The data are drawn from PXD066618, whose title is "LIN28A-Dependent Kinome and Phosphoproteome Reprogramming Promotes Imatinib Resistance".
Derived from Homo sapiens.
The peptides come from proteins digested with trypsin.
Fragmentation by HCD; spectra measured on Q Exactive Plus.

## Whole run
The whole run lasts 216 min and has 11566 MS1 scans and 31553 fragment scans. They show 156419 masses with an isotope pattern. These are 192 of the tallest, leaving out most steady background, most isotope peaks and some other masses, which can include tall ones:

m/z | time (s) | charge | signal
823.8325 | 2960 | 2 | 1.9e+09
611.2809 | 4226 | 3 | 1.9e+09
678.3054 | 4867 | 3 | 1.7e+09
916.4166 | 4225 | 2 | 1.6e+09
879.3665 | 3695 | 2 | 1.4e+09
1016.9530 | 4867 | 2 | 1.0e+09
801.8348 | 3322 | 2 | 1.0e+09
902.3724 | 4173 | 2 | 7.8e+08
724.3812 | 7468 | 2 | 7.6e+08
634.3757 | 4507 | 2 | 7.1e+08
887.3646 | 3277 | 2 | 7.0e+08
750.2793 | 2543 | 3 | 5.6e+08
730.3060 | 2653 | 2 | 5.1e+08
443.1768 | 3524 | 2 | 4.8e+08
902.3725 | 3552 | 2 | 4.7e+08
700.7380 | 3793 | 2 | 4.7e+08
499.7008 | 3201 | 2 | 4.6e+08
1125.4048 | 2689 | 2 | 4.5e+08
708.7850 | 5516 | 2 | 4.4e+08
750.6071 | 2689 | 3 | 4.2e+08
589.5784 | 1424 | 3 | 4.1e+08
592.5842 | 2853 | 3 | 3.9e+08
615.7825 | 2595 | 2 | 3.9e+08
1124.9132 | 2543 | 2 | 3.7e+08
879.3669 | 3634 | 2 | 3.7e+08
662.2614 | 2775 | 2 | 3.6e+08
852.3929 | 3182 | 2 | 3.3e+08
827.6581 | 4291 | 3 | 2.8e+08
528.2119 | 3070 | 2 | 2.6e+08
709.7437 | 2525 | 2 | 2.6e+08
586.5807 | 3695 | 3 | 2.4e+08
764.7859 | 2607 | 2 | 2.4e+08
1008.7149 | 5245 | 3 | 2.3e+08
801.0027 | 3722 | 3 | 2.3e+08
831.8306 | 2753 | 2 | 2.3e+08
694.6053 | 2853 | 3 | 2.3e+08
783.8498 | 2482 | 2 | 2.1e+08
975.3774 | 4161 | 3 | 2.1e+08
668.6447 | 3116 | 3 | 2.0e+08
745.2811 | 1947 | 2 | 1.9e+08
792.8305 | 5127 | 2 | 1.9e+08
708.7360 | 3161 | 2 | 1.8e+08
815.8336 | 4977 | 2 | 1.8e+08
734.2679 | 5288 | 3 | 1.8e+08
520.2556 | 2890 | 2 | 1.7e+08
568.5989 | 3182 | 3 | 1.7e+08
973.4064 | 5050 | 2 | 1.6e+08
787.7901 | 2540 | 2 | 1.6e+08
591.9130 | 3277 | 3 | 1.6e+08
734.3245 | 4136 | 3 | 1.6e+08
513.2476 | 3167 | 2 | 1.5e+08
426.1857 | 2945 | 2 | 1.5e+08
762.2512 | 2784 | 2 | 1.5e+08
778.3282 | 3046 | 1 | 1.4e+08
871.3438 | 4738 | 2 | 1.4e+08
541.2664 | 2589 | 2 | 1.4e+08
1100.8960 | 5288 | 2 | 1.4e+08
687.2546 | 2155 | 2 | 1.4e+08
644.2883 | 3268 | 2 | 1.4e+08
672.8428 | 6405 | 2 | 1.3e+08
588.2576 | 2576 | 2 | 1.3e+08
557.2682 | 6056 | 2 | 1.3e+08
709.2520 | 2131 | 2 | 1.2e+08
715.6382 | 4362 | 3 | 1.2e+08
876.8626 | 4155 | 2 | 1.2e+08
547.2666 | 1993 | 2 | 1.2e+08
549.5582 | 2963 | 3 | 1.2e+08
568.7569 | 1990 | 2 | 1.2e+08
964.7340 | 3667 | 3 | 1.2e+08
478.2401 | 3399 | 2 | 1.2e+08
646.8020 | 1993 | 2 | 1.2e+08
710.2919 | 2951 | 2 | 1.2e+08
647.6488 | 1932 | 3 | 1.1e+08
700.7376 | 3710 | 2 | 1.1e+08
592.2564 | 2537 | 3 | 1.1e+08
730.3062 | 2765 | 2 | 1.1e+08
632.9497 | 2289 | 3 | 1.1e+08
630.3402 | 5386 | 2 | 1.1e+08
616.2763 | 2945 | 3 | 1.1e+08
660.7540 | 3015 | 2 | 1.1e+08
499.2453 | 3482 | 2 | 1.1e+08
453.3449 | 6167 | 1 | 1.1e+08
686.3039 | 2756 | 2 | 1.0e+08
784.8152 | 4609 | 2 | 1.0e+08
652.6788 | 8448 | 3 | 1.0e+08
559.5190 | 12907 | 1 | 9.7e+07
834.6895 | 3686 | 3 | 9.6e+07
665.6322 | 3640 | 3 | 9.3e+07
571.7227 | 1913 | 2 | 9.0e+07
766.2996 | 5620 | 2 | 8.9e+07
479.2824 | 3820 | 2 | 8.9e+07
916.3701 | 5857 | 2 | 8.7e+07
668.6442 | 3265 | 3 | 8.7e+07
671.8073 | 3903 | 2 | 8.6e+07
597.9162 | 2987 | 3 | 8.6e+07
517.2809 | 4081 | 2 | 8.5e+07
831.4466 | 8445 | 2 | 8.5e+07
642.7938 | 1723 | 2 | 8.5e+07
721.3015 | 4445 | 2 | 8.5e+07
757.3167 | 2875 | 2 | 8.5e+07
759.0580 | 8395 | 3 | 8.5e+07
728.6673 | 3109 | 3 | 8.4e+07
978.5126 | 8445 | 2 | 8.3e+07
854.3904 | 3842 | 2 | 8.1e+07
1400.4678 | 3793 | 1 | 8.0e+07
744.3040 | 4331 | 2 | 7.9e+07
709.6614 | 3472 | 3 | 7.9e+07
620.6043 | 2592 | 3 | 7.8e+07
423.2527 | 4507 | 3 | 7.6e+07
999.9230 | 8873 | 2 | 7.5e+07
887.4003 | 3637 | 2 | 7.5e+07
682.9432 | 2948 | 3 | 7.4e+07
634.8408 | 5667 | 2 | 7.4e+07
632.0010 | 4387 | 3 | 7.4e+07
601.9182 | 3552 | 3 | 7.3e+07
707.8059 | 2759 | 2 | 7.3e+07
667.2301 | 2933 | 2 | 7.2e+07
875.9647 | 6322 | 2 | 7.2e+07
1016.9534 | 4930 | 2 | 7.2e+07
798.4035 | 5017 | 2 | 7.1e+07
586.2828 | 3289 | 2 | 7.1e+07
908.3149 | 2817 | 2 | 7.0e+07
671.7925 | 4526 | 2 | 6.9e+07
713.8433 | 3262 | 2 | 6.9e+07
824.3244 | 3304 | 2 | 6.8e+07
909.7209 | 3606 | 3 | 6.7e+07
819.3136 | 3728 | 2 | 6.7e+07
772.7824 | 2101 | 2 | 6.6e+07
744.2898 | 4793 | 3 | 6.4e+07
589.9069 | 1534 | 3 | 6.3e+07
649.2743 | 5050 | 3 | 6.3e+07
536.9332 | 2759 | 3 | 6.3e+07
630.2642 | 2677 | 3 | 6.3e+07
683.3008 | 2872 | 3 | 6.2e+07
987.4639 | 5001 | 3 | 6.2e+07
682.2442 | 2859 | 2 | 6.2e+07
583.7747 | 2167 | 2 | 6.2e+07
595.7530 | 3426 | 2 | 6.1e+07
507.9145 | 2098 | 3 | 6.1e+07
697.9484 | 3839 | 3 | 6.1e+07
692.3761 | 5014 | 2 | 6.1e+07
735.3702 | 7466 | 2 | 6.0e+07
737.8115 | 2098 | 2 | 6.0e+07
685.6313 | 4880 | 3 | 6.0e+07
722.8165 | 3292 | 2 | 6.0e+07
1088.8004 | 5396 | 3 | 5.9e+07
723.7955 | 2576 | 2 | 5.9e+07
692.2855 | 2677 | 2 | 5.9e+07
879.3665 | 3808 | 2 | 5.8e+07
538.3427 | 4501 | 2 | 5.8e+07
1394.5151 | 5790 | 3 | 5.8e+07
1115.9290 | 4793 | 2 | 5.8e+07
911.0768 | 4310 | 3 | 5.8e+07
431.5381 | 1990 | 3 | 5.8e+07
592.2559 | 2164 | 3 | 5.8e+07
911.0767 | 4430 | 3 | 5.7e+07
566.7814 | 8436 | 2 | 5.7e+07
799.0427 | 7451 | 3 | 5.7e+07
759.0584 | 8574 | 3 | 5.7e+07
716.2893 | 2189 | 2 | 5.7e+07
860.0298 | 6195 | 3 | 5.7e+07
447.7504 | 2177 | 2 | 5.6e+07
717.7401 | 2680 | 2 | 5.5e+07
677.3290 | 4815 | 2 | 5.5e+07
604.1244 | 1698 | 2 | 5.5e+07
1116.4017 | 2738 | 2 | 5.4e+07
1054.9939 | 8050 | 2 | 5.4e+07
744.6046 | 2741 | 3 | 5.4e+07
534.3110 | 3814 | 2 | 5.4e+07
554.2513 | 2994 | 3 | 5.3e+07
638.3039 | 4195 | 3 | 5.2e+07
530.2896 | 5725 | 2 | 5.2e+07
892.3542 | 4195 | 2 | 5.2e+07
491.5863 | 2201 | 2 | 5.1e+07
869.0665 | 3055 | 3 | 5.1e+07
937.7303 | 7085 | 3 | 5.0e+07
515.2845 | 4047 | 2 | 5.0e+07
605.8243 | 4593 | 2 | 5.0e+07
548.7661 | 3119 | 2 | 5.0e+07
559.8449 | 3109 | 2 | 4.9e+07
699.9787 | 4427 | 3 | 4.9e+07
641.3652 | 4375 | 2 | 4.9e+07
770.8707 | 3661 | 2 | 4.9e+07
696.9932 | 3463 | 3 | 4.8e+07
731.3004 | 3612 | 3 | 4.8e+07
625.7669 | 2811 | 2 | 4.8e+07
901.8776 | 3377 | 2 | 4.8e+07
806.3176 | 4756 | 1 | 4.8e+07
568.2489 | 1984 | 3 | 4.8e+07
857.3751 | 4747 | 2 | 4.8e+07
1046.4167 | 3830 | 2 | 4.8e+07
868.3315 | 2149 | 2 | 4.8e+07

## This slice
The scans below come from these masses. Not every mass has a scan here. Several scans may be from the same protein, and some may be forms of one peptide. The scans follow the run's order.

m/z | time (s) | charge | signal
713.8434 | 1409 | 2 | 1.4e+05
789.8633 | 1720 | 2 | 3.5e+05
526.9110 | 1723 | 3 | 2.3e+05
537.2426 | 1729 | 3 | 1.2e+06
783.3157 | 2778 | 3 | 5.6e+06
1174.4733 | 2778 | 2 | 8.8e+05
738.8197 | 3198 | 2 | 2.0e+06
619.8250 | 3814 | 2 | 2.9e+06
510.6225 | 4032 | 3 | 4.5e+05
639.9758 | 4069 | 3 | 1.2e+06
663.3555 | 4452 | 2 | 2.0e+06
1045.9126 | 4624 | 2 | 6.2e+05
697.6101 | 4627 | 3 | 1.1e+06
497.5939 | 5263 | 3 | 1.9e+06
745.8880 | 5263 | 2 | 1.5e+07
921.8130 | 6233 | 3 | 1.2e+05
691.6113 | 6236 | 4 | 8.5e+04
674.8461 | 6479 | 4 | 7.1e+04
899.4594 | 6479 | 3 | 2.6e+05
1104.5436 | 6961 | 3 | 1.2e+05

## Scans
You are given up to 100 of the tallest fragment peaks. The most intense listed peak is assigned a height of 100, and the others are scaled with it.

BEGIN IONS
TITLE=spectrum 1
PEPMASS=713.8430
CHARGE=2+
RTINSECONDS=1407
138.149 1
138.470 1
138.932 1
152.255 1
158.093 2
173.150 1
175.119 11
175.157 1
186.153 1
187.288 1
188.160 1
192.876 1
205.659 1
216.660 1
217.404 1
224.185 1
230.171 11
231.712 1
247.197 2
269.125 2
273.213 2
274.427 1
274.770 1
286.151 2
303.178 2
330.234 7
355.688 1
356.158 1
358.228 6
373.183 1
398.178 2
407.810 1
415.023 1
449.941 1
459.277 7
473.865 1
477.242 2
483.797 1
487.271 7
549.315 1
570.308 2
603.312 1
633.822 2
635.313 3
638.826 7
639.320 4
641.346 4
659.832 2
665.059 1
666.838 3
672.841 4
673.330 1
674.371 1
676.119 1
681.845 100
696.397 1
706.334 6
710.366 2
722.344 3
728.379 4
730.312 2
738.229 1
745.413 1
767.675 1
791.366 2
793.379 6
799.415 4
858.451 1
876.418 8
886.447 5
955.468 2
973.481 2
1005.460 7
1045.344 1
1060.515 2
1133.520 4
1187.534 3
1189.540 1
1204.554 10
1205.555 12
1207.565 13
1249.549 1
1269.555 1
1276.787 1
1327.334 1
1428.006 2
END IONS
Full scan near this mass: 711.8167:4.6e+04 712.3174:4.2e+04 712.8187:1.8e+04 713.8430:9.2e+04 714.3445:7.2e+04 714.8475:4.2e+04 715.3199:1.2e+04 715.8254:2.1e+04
Leading candidate: (+229.16)-QEM(+15.99)ASASSSQR, confident, 99%
Fragment ions:
681.845,prec-CH4SO(2+)
230.171,cleaved tag
175.119,y(1)
876.418,y(9)-CH4SO
330.234,a(1)
459.277,a(2)
1005.460,y(10)-CH4SO
487.271,b(2)
793.379,y(8)
358.228,b(1)
886.447,b(7)-CH4SO
728.379,b(5)-CH4SO
641.346,b(4)-CH4SO
799.415,b(6)-CH4SO
635.313,y(6)
722.344,y(7)
477.242,y(4)
1060.515,b(9)-CH4SO
303.178,y(2)
158.093,y(1)-NH3
570.308,b(3)-CH4SO
973.481,b(8)-CH4SO
286.151,y(2)-NH3
373.183,y(3)-NH3

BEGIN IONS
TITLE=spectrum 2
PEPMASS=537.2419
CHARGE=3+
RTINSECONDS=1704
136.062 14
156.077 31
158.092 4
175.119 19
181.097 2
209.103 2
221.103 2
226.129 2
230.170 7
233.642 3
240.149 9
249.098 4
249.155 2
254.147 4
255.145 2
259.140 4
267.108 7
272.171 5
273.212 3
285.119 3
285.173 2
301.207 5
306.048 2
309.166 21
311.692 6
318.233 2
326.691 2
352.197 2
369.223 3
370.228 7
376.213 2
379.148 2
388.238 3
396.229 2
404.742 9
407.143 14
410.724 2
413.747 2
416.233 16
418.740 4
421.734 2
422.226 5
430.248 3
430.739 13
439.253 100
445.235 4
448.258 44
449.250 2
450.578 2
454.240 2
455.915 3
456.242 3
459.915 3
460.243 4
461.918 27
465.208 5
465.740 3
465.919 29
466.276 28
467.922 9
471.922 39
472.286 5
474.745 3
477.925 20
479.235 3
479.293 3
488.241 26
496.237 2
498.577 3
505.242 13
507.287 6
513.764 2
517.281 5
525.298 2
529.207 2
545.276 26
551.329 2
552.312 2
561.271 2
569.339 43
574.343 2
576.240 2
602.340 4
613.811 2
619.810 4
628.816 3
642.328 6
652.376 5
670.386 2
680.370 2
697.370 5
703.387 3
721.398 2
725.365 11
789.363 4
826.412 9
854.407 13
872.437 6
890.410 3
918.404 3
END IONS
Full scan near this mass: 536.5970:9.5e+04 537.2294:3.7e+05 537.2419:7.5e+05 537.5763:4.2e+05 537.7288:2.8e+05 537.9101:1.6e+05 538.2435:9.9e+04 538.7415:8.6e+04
Leading candidate: (+229.16)-ASHS(+79.97)S(+79.97)ERPPPR, possible, 55%; else (+229.16)-AS(+79.97)HSS(+79.97)ERPPPR, unlikely, 35%
The peaks do not settle the modification site.
Fragment ions (best match):
466.276,y(4)
175.119,y(1)
230.170,cleaved tag
370.228,b(2)-H2O
507.287,b(3)-H2O
311.692,y(5)(2+)
301.207,b(1)
272.171,y(2)
158.092,y(1)-NH3
254.147,b(3)-H2O(2+)
388.238,b(2)
369.223,y(3)
273.212,a(1)
233.642,y(4)(2+)
376.213,y(6)(2+)
410.724,y(7)-H3PO4(2+)
449.250,y(4)-NH3
255.145,y(2)-NH3
352.197,y(3)-NH3
525.298,b(3)

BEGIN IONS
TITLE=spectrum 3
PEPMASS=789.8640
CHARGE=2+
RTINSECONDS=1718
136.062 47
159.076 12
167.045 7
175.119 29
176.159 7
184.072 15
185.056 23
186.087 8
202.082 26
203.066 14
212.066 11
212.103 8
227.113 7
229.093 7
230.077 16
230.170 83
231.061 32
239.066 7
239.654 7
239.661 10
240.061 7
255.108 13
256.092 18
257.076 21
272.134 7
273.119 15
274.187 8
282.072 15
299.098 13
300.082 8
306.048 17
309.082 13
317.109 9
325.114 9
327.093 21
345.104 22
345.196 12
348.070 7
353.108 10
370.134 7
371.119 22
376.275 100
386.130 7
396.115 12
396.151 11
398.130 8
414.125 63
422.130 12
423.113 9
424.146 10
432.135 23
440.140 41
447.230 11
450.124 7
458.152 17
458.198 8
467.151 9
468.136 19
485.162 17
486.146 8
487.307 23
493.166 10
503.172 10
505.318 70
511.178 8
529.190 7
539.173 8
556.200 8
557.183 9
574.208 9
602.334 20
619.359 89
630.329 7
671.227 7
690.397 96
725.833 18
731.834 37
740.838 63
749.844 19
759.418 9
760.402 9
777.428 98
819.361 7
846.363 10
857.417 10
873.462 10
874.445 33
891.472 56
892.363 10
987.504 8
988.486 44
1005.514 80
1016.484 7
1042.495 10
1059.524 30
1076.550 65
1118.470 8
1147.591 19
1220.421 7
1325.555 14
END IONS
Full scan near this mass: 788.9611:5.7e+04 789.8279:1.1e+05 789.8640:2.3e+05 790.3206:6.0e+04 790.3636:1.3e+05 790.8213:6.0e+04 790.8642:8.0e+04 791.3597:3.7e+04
Leading candidate: DDNSAANNSANEK(+229.16), confident, 99%
Fragment ions:
376.275,y(1)
777.428,y(5)
690.397,y(4)
619.359,y(3)
230.170,cleaved tag
1005.514,y(7)
505.318,y(2)
1076.550,y(8)
414.125,b(4)-H2O
891.472,y(6)
988.486,y(7)-NH3
874.445,y(6)-NH3
231.061,b(2)
1059.524,y(8)-NH3
202.082,NS internal
432.135,b(4)
487.307,y(2)-H2O
345.104,b(3)
327.093,b(3)-H2O
602.334,y(3)-NH3
1147.591,y(9)
485.162,b(5)-H2O
230.077,DN internal
184.072,NS-H2O internal
273.119,NSA internal
203.066,a(2)
255.108,NSA-H2O internal
159.076,SA internal
503.172,b(5)
873.462,y(6)-H2O
760.402,y(5)-NH3
759.418,y(5)-H2O
574.208,b(6)
317.109,a(3)
557.183,b(6)-NH3
486.146,b(5)-NH3
556.200,b(6)-H2O
987.504,y(7)-H2O
186.087,AN internal
671.227,b(7)-NH3
229.093,NN internal

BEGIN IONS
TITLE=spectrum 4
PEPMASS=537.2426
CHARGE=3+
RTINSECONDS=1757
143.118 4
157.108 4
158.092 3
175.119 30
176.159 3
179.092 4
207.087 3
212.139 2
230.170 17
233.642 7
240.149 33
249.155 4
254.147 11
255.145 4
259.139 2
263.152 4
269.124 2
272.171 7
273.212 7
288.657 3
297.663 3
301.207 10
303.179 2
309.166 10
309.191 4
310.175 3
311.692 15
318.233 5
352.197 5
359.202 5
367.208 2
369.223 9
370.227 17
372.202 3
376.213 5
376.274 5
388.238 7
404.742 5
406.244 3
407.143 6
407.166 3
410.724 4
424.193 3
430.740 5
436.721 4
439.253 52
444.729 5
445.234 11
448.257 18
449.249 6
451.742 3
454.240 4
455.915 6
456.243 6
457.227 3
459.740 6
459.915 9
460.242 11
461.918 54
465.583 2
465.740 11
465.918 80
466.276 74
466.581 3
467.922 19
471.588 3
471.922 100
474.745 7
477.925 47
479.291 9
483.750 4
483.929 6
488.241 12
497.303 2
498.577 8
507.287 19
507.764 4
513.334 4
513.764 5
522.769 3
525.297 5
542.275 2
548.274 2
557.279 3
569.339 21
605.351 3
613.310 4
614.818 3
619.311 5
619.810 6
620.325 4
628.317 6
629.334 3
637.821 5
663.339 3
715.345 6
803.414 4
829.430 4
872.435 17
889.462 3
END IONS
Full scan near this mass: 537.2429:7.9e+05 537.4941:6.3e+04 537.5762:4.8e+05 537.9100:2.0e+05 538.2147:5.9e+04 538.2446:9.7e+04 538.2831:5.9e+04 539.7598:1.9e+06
Leading candidate: (+229.16)-ASHS(+79.97)S(+79.97)ERPPPR, likely, 80%; else (+229.16)-AS(+79.97)HSS(+79.97)ERPPPR, unlikely, 20%
The peaks do not settle the modification site.
Fragment ions (best match):
466.276,y(4)
175.119,y(1)
507.287,b(3)-H2O
370.227,b(2)-H2O
230.170,cleaved tag
311.692,y(5)(2+)
254.147,b(3)-H2O(2+)
301.207,b(1)
369.223,y(3)
233.642,y(4)(2+)
273.212,a(1)
388.238,b(2)
272.171,y(2)
449.249,y(4)-NH3
376.213,y(6)(2+)
352.197,y(3)-NH3
525.297,b(3)
410.724,y(7)-H3PO4(2+)
263.152,b(3)(2+)
157.108,y(1)-H2O
255.145,y(2)-NH3
158.092,y(1)-NH3
297.663,b(4)-H3PO4(2+)
605.351,y(5)-NH3
303.179,y(5)-NH3(2+)
497.303,a(3)
367.208,y(6)-H2O(2+)

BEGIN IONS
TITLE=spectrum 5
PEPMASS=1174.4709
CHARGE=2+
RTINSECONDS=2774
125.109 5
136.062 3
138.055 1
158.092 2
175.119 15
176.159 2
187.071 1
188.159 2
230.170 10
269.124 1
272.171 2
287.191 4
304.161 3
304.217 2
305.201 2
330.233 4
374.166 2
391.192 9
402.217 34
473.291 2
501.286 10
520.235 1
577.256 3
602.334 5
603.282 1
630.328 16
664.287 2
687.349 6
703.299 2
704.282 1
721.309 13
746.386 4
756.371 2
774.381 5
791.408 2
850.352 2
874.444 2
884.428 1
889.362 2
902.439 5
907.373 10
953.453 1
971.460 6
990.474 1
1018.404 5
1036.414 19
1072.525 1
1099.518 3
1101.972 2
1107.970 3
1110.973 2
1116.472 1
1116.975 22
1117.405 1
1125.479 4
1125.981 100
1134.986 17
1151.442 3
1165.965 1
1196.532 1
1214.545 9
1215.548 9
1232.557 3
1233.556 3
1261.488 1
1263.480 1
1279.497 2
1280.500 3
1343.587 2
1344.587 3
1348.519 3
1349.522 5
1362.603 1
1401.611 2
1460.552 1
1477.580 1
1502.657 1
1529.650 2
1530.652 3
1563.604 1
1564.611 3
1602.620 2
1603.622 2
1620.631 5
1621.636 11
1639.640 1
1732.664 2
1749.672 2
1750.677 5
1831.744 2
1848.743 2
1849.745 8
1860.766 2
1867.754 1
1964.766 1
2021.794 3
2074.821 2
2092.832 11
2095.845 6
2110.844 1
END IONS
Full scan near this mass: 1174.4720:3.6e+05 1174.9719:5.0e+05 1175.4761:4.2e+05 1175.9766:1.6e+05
Leading candidate: (+229.16)-GDVEGSQS(+79.97)QDEGEGSGESER, confident, 99%
Fragment ions:
402.217,b(2)
1036.414,y(10)
630.328,b(4)
175.119,y(1)
721.309,y(7)
907.373,y(9)
230.170,cleaved tag
501.286,b(3)
1215.548,b(10)-H3PO4 13C
1214.545,b(10)-H3PO4
391.192,y(3)
687.349,b(5)
971.460,b(8)-H3PO4
774.381,b(6)
902.439,b(7)
1018.404,y(10)-H2O
602.334,a(4)
1620.631,y(16)-H3PO4
1349.522,y(13)-H3PO4 13C
1125.479,prec-H3PO4(2+)
287.191,b(1)
746.386,a(6)
1348.519,y(13)-H3PO4
1151.442,y(11)
1344.587,b(11)-H3PO4 13C
1280.500,y(12) 13C
304.161,y(2)
577.256,y(5)
1099.518,b(9)-H3PO4
664.287,y(6)
1848.743,y(18)-H3PO4
1279.497,y(12)
473.291,a(3)
1343.587,b(11)-H3PO4
703.299,y(7)-H2O
756.371,b(6)-H2O
1749.672,y(17)-H3PO4
850.352,y(8)
374.166,y(3)-NH3
158.092,y(1)-NH3
889.362,y(9)-H2O
1529.650,b(13)-H3PO4
874.444,a(7)
1261.488,y(12)-H2O
704.282,y(7)-NH3
187.071,EG internal
1563.604,y(15)-H3PO4
884.428,b(7)-H2O
1165.965,prec-NH3(2+)
520.235,y(4)

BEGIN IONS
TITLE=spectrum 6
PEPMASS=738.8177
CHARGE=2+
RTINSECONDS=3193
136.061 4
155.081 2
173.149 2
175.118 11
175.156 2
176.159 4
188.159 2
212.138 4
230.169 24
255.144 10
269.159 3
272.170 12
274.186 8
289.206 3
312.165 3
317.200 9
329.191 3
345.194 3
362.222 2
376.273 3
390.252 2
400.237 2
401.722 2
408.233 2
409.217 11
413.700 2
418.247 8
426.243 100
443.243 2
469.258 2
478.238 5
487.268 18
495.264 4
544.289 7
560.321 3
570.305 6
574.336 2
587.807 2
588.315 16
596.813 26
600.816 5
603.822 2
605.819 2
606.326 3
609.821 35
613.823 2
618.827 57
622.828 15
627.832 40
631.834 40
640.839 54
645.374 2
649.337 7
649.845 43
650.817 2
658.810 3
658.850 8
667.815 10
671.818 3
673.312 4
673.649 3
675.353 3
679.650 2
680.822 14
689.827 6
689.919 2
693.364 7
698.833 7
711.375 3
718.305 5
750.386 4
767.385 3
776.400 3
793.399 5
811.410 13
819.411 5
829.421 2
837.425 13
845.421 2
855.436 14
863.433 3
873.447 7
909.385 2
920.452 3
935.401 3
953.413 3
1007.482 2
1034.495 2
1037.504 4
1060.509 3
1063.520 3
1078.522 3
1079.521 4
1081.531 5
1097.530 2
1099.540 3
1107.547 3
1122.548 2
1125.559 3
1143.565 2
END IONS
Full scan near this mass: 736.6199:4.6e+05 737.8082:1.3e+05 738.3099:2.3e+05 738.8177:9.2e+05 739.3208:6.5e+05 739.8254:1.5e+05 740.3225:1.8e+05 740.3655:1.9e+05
Leading candidate: (+229.16)-STS(+79.97)TPTS(+79.97)PGPR, possible, 55%; else (+229.16)-STST(+79.97)PTS(+79.97)PGPR, possible, 40%
The peaks do not settle the modification site.
Fragment ions (best match):
426.243,y(4)
230.169,cleaved tag
487.268,b(3)-H3PO4
588.315,b(4)-H3PO4
272.170,y(2)
409.217,y(4)-NH3
175.118,y(1)
255.144,y(2)-NH3
317.200,b(1)
418.247,b(2)
693.364,y(7)-H3PO4
689.827,prec-H3PO4(2+)
495.264,y(5)-H3PO4
289.206,a(1)
953.413,b(7)-H3PO4
329.191,y(3)
312.165,y(3)-NH3
390.252,a(2)
400.237,b(2)-H2O
408.233,y(4)-H2O

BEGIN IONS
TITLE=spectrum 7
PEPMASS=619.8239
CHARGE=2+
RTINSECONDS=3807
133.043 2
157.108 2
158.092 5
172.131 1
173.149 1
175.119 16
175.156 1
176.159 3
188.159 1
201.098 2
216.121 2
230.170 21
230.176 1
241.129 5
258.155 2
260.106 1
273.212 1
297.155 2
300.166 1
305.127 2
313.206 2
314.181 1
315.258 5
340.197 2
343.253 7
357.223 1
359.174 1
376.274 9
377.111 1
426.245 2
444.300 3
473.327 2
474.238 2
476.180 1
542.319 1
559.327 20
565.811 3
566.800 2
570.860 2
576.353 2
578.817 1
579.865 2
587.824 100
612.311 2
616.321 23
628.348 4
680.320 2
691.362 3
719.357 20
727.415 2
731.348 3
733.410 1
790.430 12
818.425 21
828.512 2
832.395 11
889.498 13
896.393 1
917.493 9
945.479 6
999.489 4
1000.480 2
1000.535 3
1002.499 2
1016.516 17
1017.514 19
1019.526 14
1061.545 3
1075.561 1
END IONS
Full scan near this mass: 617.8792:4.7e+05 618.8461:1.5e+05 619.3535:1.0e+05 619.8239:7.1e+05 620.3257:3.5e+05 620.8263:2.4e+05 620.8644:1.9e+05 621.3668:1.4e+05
Leading candidate: (+229.16)-LTDC(+57.02)VVM(+15.99)R, confident, 99%
Fragment ions:
587.824,prec-CH4SO(2+)
616.321,y(5)-CH4SO
230.170,cleaved tag
818.425,b(5)
719.357,b(4)
559.327,b(3)
175.119,y(1)
889.498,a(6)
790.430,a(5)
832.395,y(7)-CH4SO
917.493,b(6)
343.253,b(1)
315.258,a(1)
158.092,y(1)-NH3
444.300,b(2)
1000.535,b(7)-CH4SO
691.362,a(4)
731.348,y(6)-CH4SO
258.155,y(2)-CH4SO
133.043,Imm-C(cam)
157.108,y(1)-H2O
305.127,y(2)-NH3
680.320,y(5)
357.223,y(3)-CH4SO
476.180,TDC(+57.02)V internal
896.393,y(7)
377.111,TDC(+57.02) internal
359.174,C(+57.02)VV internal

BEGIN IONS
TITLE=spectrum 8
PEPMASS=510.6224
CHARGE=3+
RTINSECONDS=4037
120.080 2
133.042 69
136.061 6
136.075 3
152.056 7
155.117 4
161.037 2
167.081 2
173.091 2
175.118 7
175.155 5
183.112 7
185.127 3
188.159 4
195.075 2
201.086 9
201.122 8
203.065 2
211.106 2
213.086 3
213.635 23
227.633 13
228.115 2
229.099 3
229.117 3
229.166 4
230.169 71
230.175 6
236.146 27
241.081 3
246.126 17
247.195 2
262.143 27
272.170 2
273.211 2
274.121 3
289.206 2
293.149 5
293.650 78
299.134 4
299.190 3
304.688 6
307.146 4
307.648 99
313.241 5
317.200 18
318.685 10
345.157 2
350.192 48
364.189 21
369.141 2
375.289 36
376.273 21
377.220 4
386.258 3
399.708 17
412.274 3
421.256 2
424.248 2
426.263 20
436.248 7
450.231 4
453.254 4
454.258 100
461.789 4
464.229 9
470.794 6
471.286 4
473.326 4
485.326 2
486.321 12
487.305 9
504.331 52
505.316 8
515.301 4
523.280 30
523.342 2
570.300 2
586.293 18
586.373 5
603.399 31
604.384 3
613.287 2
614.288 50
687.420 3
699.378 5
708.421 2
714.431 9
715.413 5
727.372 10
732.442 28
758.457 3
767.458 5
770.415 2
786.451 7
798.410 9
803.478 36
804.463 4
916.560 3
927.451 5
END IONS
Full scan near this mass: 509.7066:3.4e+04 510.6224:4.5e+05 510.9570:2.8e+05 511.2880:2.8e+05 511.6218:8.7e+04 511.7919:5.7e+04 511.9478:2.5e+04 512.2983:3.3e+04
Leading candidate: (+229.16)-DEGPVAEVQK(+229.16), possible, 45%; else (+229.16)-DEGPVAEQVK(+229.16), unlikely, 30%
The order of two neighbouring residues is in doubt.
Fragment ions (best match):
230.169,cleaved tag
504.331,y(2)
803.478,y(5)
603.399,y(3)
732.442,y(4)
376.273,y(1)
317.200,a(1)
486.321,y(2)-H2O
727.372,b(5)
798.410,b(6)
714.431,y(4)-H2O
487.305,y(2)-NH3
786.451,y(5)-NH3
715.413,y(4)-NH3
927.451,b(7)
586.373,y(3)-NH3
770.415,a(6)

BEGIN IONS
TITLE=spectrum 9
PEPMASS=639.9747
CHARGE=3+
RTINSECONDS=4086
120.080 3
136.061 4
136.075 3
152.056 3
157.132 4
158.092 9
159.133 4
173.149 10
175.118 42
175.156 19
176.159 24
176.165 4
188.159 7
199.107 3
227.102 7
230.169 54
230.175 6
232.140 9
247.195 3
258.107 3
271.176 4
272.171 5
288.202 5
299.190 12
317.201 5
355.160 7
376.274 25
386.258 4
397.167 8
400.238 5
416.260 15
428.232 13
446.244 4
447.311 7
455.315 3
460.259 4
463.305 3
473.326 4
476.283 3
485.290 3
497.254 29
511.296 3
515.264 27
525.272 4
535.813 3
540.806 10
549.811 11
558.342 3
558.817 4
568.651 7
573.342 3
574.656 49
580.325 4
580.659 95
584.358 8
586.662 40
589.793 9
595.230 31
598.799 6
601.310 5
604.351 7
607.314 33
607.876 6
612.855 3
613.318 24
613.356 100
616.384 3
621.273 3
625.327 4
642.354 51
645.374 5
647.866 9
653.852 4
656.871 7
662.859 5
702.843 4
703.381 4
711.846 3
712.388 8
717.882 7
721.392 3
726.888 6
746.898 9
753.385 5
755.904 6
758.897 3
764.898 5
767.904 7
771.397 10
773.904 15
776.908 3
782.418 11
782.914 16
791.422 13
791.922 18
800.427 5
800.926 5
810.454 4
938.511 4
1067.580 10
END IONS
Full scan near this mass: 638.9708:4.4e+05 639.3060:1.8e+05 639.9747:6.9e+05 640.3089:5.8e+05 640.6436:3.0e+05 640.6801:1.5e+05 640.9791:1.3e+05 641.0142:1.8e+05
Leading candidate: (+229.16)-S(+79.97)ES(+79.97)PK(+229.16)EPEQLR, confident, 99%
Fragment ions:
613.356,y(8)(2+)
230.169,cleaved tag
642.354,y(5)
175.118,y(1)
607.314,prec-H3PO4(3+)
595.230,b(3)-H3PO4
416.260,y(3)
428.232,b(2)-H3PO4
771.397,y(6)
589.793,b(6)-H3PO4(2+)
647.866,y(9)-H3PO4(2+)
158.092,y(1)-NH3
712.388,y(10)-H3PO4(2+)
397.167,b(1)
584.358,PK(+229.16)E internal
355.160,PEQ internal
604.351,y(8)-H2O(2+)
288.202,y(2)
753.385,y(6)-H2O
810.454,PK(+229.16)EPE internal
938.511,PK(+229.16)EPEQ internal
525.272,b(5)-H3PO4(2+)
271.176,y(2)-NH3
702.843,b(8)-H3PO4(2+)
625.327,y(5)-NH3

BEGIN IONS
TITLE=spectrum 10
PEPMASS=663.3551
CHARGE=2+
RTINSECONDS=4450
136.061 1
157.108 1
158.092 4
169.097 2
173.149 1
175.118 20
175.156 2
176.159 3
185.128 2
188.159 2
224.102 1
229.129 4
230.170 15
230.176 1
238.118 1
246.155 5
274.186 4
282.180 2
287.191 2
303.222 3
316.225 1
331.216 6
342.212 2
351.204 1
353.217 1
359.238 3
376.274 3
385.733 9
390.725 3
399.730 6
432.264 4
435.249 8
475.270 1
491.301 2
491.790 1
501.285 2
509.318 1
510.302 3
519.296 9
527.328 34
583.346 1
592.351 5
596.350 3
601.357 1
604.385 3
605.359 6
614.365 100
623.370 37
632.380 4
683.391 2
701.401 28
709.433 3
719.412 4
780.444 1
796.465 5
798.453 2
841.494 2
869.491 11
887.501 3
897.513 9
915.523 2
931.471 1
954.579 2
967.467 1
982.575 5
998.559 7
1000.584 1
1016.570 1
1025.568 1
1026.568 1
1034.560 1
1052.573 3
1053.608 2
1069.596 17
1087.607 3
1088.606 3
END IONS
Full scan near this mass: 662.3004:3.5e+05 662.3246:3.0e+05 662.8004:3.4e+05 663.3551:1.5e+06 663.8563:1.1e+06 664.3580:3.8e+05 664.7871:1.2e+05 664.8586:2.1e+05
Leading candidate: (+229.16)-TTSIS(+79.97)PALAR, confident, 99%
Fragment ions:
614.365,prec-H3PO4(2+)
527.328,y(5)
701.401,b(5)-H3PO4
175.118,y(1)
230.170,cleaved tag
869.491,b(7)-H3PO4
519.296,b(3)
897.513,y(9)-H3PO4
331.216,b(1)
982.575,b(8)-H3PO4
246.155,y(2)
796.465,y(8)-H3PO4
432.264,b(2)
632.380,b(4)
229.129,y(2)-NH3
158.092,y(1)-NH3
596.350,y(6)-H3PO4
303.222,a(1)
604.385,a(4)
709.433,y(7)-H3PO4
510.302,y(5)-NH3
359.238,y(3)
1053.608,b(9)-H3PO4
342.212,y(3)-NH3
169.097,PA internal
282.180,PAL internal
798.453,b(6)-H3PO4
491.301,a(3)
501.285,b(3)-H2O
185.128,AL internal
157.108,y(1)-H2O
353.217,PALA internal
967.467,b(7)

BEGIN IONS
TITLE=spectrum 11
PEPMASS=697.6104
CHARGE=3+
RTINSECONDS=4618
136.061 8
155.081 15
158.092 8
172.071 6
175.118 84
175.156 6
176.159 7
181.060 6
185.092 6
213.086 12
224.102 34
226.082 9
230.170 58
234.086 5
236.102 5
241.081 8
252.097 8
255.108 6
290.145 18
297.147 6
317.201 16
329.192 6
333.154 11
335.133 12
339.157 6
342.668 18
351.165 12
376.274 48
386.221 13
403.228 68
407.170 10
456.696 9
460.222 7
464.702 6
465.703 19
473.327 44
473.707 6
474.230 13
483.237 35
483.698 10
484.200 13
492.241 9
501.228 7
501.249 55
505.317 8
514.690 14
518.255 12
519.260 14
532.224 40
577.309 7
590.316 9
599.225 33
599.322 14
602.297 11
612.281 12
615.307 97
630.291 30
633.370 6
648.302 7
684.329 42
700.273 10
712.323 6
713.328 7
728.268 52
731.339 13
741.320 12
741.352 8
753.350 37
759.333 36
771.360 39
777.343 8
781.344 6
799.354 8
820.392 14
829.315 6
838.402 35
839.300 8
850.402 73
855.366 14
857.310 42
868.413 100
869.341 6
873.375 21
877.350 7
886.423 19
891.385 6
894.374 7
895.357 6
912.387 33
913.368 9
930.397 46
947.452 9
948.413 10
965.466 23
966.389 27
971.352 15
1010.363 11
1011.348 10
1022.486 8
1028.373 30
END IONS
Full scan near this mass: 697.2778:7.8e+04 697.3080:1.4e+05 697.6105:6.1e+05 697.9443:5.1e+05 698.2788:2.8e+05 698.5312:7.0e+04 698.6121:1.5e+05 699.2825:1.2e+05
Leading candidate: (+229.16)-SS(+79.97)DEENGPPSS(+79.97)PDLDR, probable, 95%; else (+229.16)-S(+79.97)SDEENGPPSS(+79.97)PDLDR, unlikely, 5%
The peaks do not settle the modification site.
Fragment ions (best match):
868.413,y(8)-H3PO4
615.307,y(5)
175.118,y(1)
403.228,y(3)
230.170,cleaved tag
501.249,b(3)-H3PO4
728.268,b(4)
930.397,b(7)-H3PO4
684.329,y(6)-H3PO4
857.310,b(5)
532.224,y(9)(2+)
771.360,y(7)-H3PO4
759.333,b(5)-H3PO4
483.237,y(9)-H3PO4(2+)
599.225,b(3)
630.291,b(4)-H3PO4
1028.373,b(7)
966.389,y(8)
965.466,y(9)-H3PO4
873.375,b(6)-H3PO4
290.145,y(2)
342.668,y(6)-H3PO4(2+)
317.201,b(1)
155.081,GP internal
971.352,b(6)
484.200,b(2)
386.221,b(2)-H3PO4
518.255,y(4)
213.086,PD internal
1010.363,b(7)-H2O
483.698,y(8)(2+)
700.273,a(4)
1011.348,b(7)-NH3
1022.486,y(10)-H3PO4
839.300,b(5)-H2O
158.092,y(1)-NH3
501.228,y(4)-NH3
829.315,a(5)
172.071,NG internal
185.092,PS internal
869.341,y(7)

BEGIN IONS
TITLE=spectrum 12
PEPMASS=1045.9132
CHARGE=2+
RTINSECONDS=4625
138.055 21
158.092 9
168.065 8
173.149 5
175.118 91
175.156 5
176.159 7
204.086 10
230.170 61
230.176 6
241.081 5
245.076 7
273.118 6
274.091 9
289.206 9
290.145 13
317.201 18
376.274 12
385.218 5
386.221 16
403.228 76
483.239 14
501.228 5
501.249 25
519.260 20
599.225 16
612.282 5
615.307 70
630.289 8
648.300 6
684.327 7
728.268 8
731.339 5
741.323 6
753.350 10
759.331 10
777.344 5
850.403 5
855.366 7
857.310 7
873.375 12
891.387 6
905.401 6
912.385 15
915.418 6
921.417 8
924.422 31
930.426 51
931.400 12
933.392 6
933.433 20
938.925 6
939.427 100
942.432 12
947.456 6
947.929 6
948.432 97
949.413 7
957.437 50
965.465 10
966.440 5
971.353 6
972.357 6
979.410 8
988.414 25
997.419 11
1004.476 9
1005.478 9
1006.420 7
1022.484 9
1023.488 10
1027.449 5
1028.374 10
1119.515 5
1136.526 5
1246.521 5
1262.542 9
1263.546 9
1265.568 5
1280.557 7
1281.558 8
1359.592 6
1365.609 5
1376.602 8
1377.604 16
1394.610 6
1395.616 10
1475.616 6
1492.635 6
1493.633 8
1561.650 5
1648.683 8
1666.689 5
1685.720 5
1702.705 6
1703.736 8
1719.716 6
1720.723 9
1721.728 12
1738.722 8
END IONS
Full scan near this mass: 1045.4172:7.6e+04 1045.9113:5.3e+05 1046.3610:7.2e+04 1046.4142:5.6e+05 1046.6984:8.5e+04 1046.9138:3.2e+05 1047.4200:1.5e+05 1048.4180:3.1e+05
Same neutral mass as scan 11, at another charge and at about the same time. Shared peaks include scan 11's b(4), b(5), b(6), b(7), y(1), y(2), y(3) and y(5).
Leading candidate: (+229.16)-SS(+79.97)DEENGPPSS(+79.97)PDLDR, probable, 95%
Fragment ions:
175.118,y(1)
403.228,y(3)
615.307,y(5)
230.170,cleaved tag
501.249,b(3)-H3PO4
317.201,b(1)
599.225,b(3)
386.221,b(2)-H3PO4
483.239,y(9)-H3PO4(2+)
290.145,y(2)
873.375,b(6)-H3PO4
1023.488,y(10)-H3PO4 13C
1028.374,b(7)
965.465,y(9)-H3PO4
759.331,b(5)-H3PO4
1022.484,y(10)-H3PO4
158.092,y(1)-NH3
289.206,a(1)
728.268,b(4)
630.289,b(4)-H3PO4
684.327,y(6)-H3PO4
857.310,b(5)
273.118,y(2)-NH3
972.357,b(6) 13C
971.353,b(6)
1394.610,y(13)-H3PO4
1136.526,y(11)-H3PO4
501.228,y(4)-NH3
385.218,y(3)-H2O
1027.449,b(8)-H3PO4
1265.568,y(12)-H3PO4

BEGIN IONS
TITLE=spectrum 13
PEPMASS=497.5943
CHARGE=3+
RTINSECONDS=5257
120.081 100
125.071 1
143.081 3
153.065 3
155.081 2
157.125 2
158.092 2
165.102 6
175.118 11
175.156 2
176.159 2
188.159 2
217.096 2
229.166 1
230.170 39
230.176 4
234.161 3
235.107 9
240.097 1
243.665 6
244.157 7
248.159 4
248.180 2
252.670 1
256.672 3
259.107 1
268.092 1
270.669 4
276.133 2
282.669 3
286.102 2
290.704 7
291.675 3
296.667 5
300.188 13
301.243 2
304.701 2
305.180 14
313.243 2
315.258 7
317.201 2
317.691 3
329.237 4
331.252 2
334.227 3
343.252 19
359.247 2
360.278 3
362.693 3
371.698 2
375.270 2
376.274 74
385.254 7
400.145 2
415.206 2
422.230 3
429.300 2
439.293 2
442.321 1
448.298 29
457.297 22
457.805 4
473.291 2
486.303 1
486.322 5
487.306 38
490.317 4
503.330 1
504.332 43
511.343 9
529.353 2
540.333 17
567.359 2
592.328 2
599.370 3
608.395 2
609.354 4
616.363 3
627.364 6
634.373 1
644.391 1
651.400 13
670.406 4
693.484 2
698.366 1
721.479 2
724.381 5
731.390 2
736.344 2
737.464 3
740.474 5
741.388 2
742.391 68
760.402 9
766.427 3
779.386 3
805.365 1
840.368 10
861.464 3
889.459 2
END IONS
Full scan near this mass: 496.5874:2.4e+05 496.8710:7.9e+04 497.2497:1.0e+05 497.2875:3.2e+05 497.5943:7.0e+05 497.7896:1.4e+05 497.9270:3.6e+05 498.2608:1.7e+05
Leading candidate: (+229.16)-LNT(+79.97)SDFQK(+229.16), probable, 95%; else (+229.16)-LNTS(+79.97)DFQK(+229.16), unlikely, 5%
The peaks do not settle the modification site.
Fragment ions (best match):
120.081,Imm-F
376.274,y(1)
742.391,b(5)-H3PO4
504.332,y(2)
230.170,cleaved tag
487.306,y(2)-NH3
457.297,b(2)
343.252,b(1)
540.333,b(3)-H3PO4
651.400,y(3)
840.368,b(5)
244.157,y(2)-NH3(2+)
315.258,a(1)
627.364,b(4)-H3PO4
486.322,y(2)-H2O
766.427,y(4)
317.691,y(3)-NH3(2+)
889.459,b(6)-H3PO4
359.247,y(1)-NH3
429.300,a(2)
276.133,FQ internal
634.373,y(3)-NH3
252.670,y(2)(2+)

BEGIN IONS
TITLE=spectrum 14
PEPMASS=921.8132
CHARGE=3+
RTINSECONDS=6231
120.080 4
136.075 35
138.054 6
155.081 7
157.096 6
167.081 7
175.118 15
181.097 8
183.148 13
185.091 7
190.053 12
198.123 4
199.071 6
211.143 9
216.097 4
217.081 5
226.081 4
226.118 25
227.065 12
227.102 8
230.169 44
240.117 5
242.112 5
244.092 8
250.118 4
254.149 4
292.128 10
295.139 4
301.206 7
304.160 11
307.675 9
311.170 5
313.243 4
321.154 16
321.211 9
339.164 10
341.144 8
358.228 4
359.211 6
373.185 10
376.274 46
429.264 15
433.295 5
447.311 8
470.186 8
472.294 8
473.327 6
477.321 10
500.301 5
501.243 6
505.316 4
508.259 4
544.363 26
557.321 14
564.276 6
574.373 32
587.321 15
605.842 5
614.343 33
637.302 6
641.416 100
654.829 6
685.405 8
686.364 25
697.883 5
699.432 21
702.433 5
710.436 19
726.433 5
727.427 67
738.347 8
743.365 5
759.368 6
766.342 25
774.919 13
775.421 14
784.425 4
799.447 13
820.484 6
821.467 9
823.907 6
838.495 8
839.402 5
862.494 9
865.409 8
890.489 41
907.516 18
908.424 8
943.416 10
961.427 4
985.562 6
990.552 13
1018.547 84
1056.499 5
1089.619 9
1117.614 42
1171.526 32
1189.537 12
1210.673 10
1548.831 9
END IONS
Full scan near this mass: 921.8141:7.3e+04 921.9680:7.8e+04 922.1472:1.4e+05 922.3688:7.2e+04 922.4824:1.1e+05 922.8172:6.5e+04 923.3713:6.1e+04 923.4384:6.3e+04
Leading candidate: (+229.16)-AQQGLYQVPGPSPQFQS(+79.97)PPAK(+229.16), confident, 99%
Fragment ions:
641.416,y(4)
1018.547,b(7)
727.427,b(5)
376.274,y(1)
230.169,cleaved tag
1117.614,b(8)
890.489,b(6)
136.075,Imm-Y
614.343,b(4)
544.363,y(3)
226.118,PQ internal
699.432,a(5)
710.436,y(5)-H3PO4
429.264,b(2)
557.321,b(3)
775.421,y(13)-H3PO4(2+) 13C
774.919,y(13)-H3PO4(2+)
990.552,a(7)
1210.673,y(9)-H3PO4
339.164,PGPS internal
373.185,PQF internal
292.128,YQ internal
321.211,y(4)(2+)
1548.831,y(13)-H3PO4
862.494,a(6)
1089.619,a(8)
838.495,y(6)-H3PO4
447.311,y(2)
167.081,PS-H2O internal
301.206,b(1)
185.091,PS internal
155.081,PG internal
654.829,y(9)(2+)
501.243,PQFQ internal
985.562,y(7)-H3PO4
564.276,PGPSPQ internal
823.907,y(13)(2+)
157.096,PS-CO internal
242.112,GPS internal
605.842,y(9)-H3PO4(2+)
697.883,y(11)-H3PO4(2+)
254.149,VPG internal
120.080,Imm-F
198.123,PQ-CO internal

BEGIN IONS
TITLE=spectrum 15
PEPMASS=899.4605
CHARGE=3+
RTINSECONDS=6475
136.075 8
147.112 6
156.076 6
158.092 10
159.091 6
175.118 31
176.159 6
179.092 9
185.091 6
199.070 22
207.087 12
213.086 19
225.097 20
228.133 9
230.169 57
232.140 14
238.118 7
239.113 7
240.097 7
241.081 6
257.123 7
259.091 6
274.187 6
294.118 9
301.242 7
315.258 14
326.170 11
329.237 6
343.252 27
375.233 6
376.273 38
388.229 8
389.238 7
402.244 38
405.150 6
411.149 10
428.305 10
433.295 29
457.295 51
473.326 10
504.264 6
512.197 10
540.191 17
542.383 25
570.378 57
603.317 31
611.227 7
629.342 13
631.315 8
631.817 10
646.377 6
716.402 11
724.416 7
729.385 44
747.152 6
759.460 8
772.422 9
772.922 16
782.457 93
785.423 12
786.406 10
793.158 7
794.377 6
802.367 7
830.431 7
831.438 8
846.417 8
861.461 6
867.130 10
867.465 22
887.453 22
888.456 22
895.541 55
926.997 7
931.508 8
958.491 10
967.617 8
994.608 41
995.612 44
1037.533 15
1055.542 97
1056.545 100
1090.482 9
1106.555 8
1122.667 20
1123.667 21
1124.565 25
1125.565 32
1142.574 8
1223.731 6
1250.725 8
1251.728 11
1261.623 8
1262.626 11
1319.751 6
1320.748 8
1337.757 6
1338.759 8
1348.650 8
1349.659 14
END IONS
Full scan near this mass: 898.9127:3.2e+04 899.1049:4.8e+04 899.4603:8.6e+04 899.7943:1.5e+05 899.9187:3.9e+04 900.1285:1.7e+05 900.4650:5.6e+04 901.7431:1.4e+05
Leading candidate: (+229.16)-INLPDLVQQSHS(+79.97)PAGTPTEGLGR, confident, 99%
Fragment ions:
1056.545,y(11) 13C
1055.542,y(11)
782.457,b(5)
230.169,cleaved tag
570.378,b(3)
895.541,b(6)
457.295,b(2)
995.612,b(7) 13C
729.385,y(7)
994.608,b(7)
402.244,y(4)
1125.565,y(12)-H3PO4 13C
175.118,y(1)
343.252,b(1)
1124.565,y(12)-H3PO4
542.383,a(3)
888.456,y(9) 13C
887.453,y(9)
1123.667,b(8) 13C
225.097,SH internal
1122.667,b(8)
213.086,PD internal
772.922,b(12)-H3PO4(2+) 13C
1037.533,y(11)-H2O
232.140,y(2)
315.258,a(1)
207.087,SH-H2O internal
1251.728,b(9) 13C
326.170,LPD internal
158.092,y(1)-NH3
958.491,y(10)
631.817,y(13)-H3PO4(2+) 13C
772.422,b(12)-H3PO4(2+)
228.133,NL internal
1261.623,b(22)(2+)
631.315,y(13)-H3PO4(2+)
1250.725,b(9)
1320.748,b(10)-H2O 13C
1338.759,b(10) 13C
1348.650,y(14)-H3PO4
830.431,y(8)
257.123,QQ internal
185.091,PD-CO internal
1319.751,b(10)-H2O
1337.757,b(10)

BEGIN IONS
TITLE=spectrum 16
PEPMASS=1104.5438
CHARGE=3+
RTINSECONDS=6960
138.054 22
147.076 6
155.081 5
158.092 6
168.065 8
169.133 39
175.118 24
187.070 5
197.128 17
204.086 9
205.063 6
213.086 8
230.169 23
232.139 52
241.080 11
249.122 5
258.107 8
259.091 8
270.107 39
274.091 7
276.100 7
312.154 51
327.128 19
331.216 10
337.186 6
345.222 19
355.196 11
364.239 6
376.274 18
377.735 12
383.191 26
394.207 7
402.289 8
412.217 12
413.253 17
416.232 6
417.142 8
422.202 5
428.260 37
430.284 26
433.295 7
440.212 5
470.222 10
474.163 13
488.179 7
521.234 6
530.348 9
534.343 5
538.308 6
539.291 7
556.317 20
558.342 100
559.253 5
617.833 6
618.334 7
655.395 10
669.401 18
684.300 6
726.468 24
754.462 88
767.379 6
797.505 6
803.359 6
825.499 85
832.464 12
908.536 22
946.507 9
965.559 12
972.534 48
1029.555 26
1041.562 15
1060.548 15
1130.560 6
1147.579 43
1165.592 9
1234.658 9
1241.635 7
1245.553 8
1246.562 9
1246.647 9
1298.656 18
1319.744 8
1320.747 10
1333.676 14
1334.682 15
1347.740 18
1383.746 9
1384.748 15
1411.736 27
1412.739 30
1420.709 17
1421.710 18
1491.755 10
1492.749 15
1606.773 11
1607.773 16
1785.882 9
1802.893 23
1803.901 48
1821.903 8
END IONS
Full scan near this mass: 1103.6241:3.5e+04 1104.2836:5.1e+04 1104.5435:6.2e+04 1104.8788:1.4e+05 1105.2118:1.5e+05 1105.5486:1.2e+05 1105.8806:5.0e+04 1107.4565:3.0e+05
Leading candidate: (+229.16)-TVQPVAM(+15.99)GPDGLPVDASSVSNNYIQT(+79.97)LGR, confident, 99%
Fragment ions:
558.342,b(3)
754.462,b(5)
825.499,b(6)
232.139,y(2)
312.154,PVD internal
972.534,b(7)
1803.901,y(17)-H3PO4 13C
1147.579,y(10)-H3PO4
270.107,GPD internal
169.133,PV-CO internal
428.260,y(4)-H3PO4
1412.739,b(12) 13C
1411.736,b(12)
430.284,b(2)
1029.555,b(8)
383.191,PDGL internal
175.118,y(1)
726.468,a(5)
1802.893,y(17)-H3PO4
230.169,cleaved tag
908.536,b(7)-CH4SO
556.317,y(5)-H3PO4
345.222,y(3)
327.128,GPDG internal
669.401,y(6)-H3PO4
1421.710,y(13)-H3PO4 13C
1298.656,b(11)
1347.740,b(12)-CH4SO
1420.709,y(13)-H3PO4
197.128,PV internal
1607.773,y(15)-H3PO4 13C
1334.682,y(12)-H3PO4 13C
1060.548,y(9)-H3PO4
1492.749,b(13)-NH3 13C
1384.748,a(12) 13C
1333.676,y(12)-H3PO4
965.559,b(8)-CH4SO
832.464,y(7)-H3PO4
1606.773,y(15)-H3PO4
331.216,b(1)
655.395,b(4)
470.222,PVDAS internal
1491.755,b(13)-NH3
1246.562,y(10) 13C
1383.746,a(12)
1234.658,b(11)-CH4SO
1246.647,y(11)-H3PO4
946.507,y(8)-H3PO4
530.348,a(3)
213.086,PD internal
402.289,a(2)
1245.553,y(10)
417.142,M(+15.99)GPD internal
276.100,AM(+15.99)G internal
1241.635,b(10)
767.379,y(6)
797.505,a(6)
158.092,y(1)-NH3
205.063,M(+15.99)G internal
155.081,GP internal
187.070,DA internal

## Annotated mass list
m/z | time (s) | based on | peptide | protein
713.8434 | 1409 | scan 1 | (+229.16)-QEM(+15.99)ASASSSQR | HNRNPA1 (or a close relative)
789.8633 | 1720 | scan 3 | DDNSAANNSANEK(+229.16) | EIF4G2
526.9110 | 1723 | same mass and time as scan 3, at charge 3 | DDNSAANNSANEK(+229.16) | EIF4G2
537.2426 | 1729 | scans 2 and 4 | (+229.16)-ASHS(+79.97)S(+79.97)ERPPPR (site uncertain) | SEC16A
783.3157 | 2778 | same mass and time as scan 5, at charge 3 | (+229.16)-GDVEGSQS(+79.97)QDEGEGSGESER | SMC3
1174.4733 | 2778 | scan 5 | (+229.16)-GDVEGSQS(+79.97)QDEGEGSGESER | SMC3
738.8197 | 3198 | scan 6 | (+229.16)-STS(+79.97)TPTS(+79.97)PGPR (site uncertain) | ATXN2L
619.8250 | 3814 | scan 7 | (+229.16)-LTDC(+57.02)VVM(+15.99)R | HNRNPA1 (or a close relative)
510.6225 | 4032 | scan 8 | (+229.16)-DEGPVAEVQK(+229.16) (only a guess) | -
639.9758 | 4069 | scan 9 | (+229.16)-S(+79.97)ES(+79.97)PK(+229.16)EPEQLR | HNRNPA1 (or a close relative)
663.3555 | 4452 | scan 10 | (+229.16)-TTSIS(+79.97)PALAR | TNIK
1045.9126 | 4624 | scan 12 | (+229.16)-SS(+79.97)DEENGPPSS(+79.97)PDLDR | AKT1S1
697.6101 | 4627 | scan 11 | (+229.16)-SS(+79.97)DEENGPPSS(+79.97)PDLDR (site uncertain) | AKT1S1
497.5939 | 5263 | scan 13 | (+229.16)-LNT(+79.97)SDFQK(+229.16) (site uncertain) | AKT1S1
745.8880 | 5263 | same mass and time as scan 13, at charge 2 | (+229.16)-LNT(+79.97)SDFQK(+229.16) (site uncertain) | AKT1S1
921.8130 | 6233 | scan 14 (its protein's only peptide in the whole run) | (+229.16)-AQQGLYQVPGPSPQFQS(+79.97)PPAK(+229.16) | BCAR1 (rests on one peptide)
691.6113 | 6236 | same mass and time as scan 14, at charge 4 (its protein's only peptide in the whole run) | (+229.16)-AQQGLYQVPGPSPQFQS(+79.97)PPAK(+229.16) | BCAR1 (rests on one peptide)
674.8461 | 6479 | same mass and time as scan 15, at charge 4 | (+229.16)-INLPDLVQQSHS(+79.97)PAGTPTEGLGR | TNIK
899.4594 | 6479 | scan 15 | (+229.16)-INLPDLVQQSHS(+79.97)PAGTPTEGLGR | TNIK
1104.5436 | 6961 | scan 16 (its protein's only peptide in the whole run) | (+229.16)-TVQPVAM(+15.99)GPDGLPVDASSVSNNYIQT(+79.97)LGR | CTNND1 (rests on one peptide)

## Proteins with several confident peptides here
- Scans 1, 7 and 9: 3 peptides of Heterogeneous nuclear ribonucleoprotein A1 (HNRNPA1, P09651). These scans cover residues 4-14, 40-47 and 184-194 of its 372 residues. Each could also come from a close relative.
- Scans 10 and 15: 2 peptides of TRAF2 and NCK-interacting protein kinase (TNIK, Q9UKE5). These scans cover residues 676-685 and 927-949 of its 1360 residues.
- Scans 11, 12 and 13: 2 peptides of Proline-rich AKT1 substrate 1 (AKT1S1, Q96B36). These scans cover residues 202-217 and 244-251 of its 256 residues.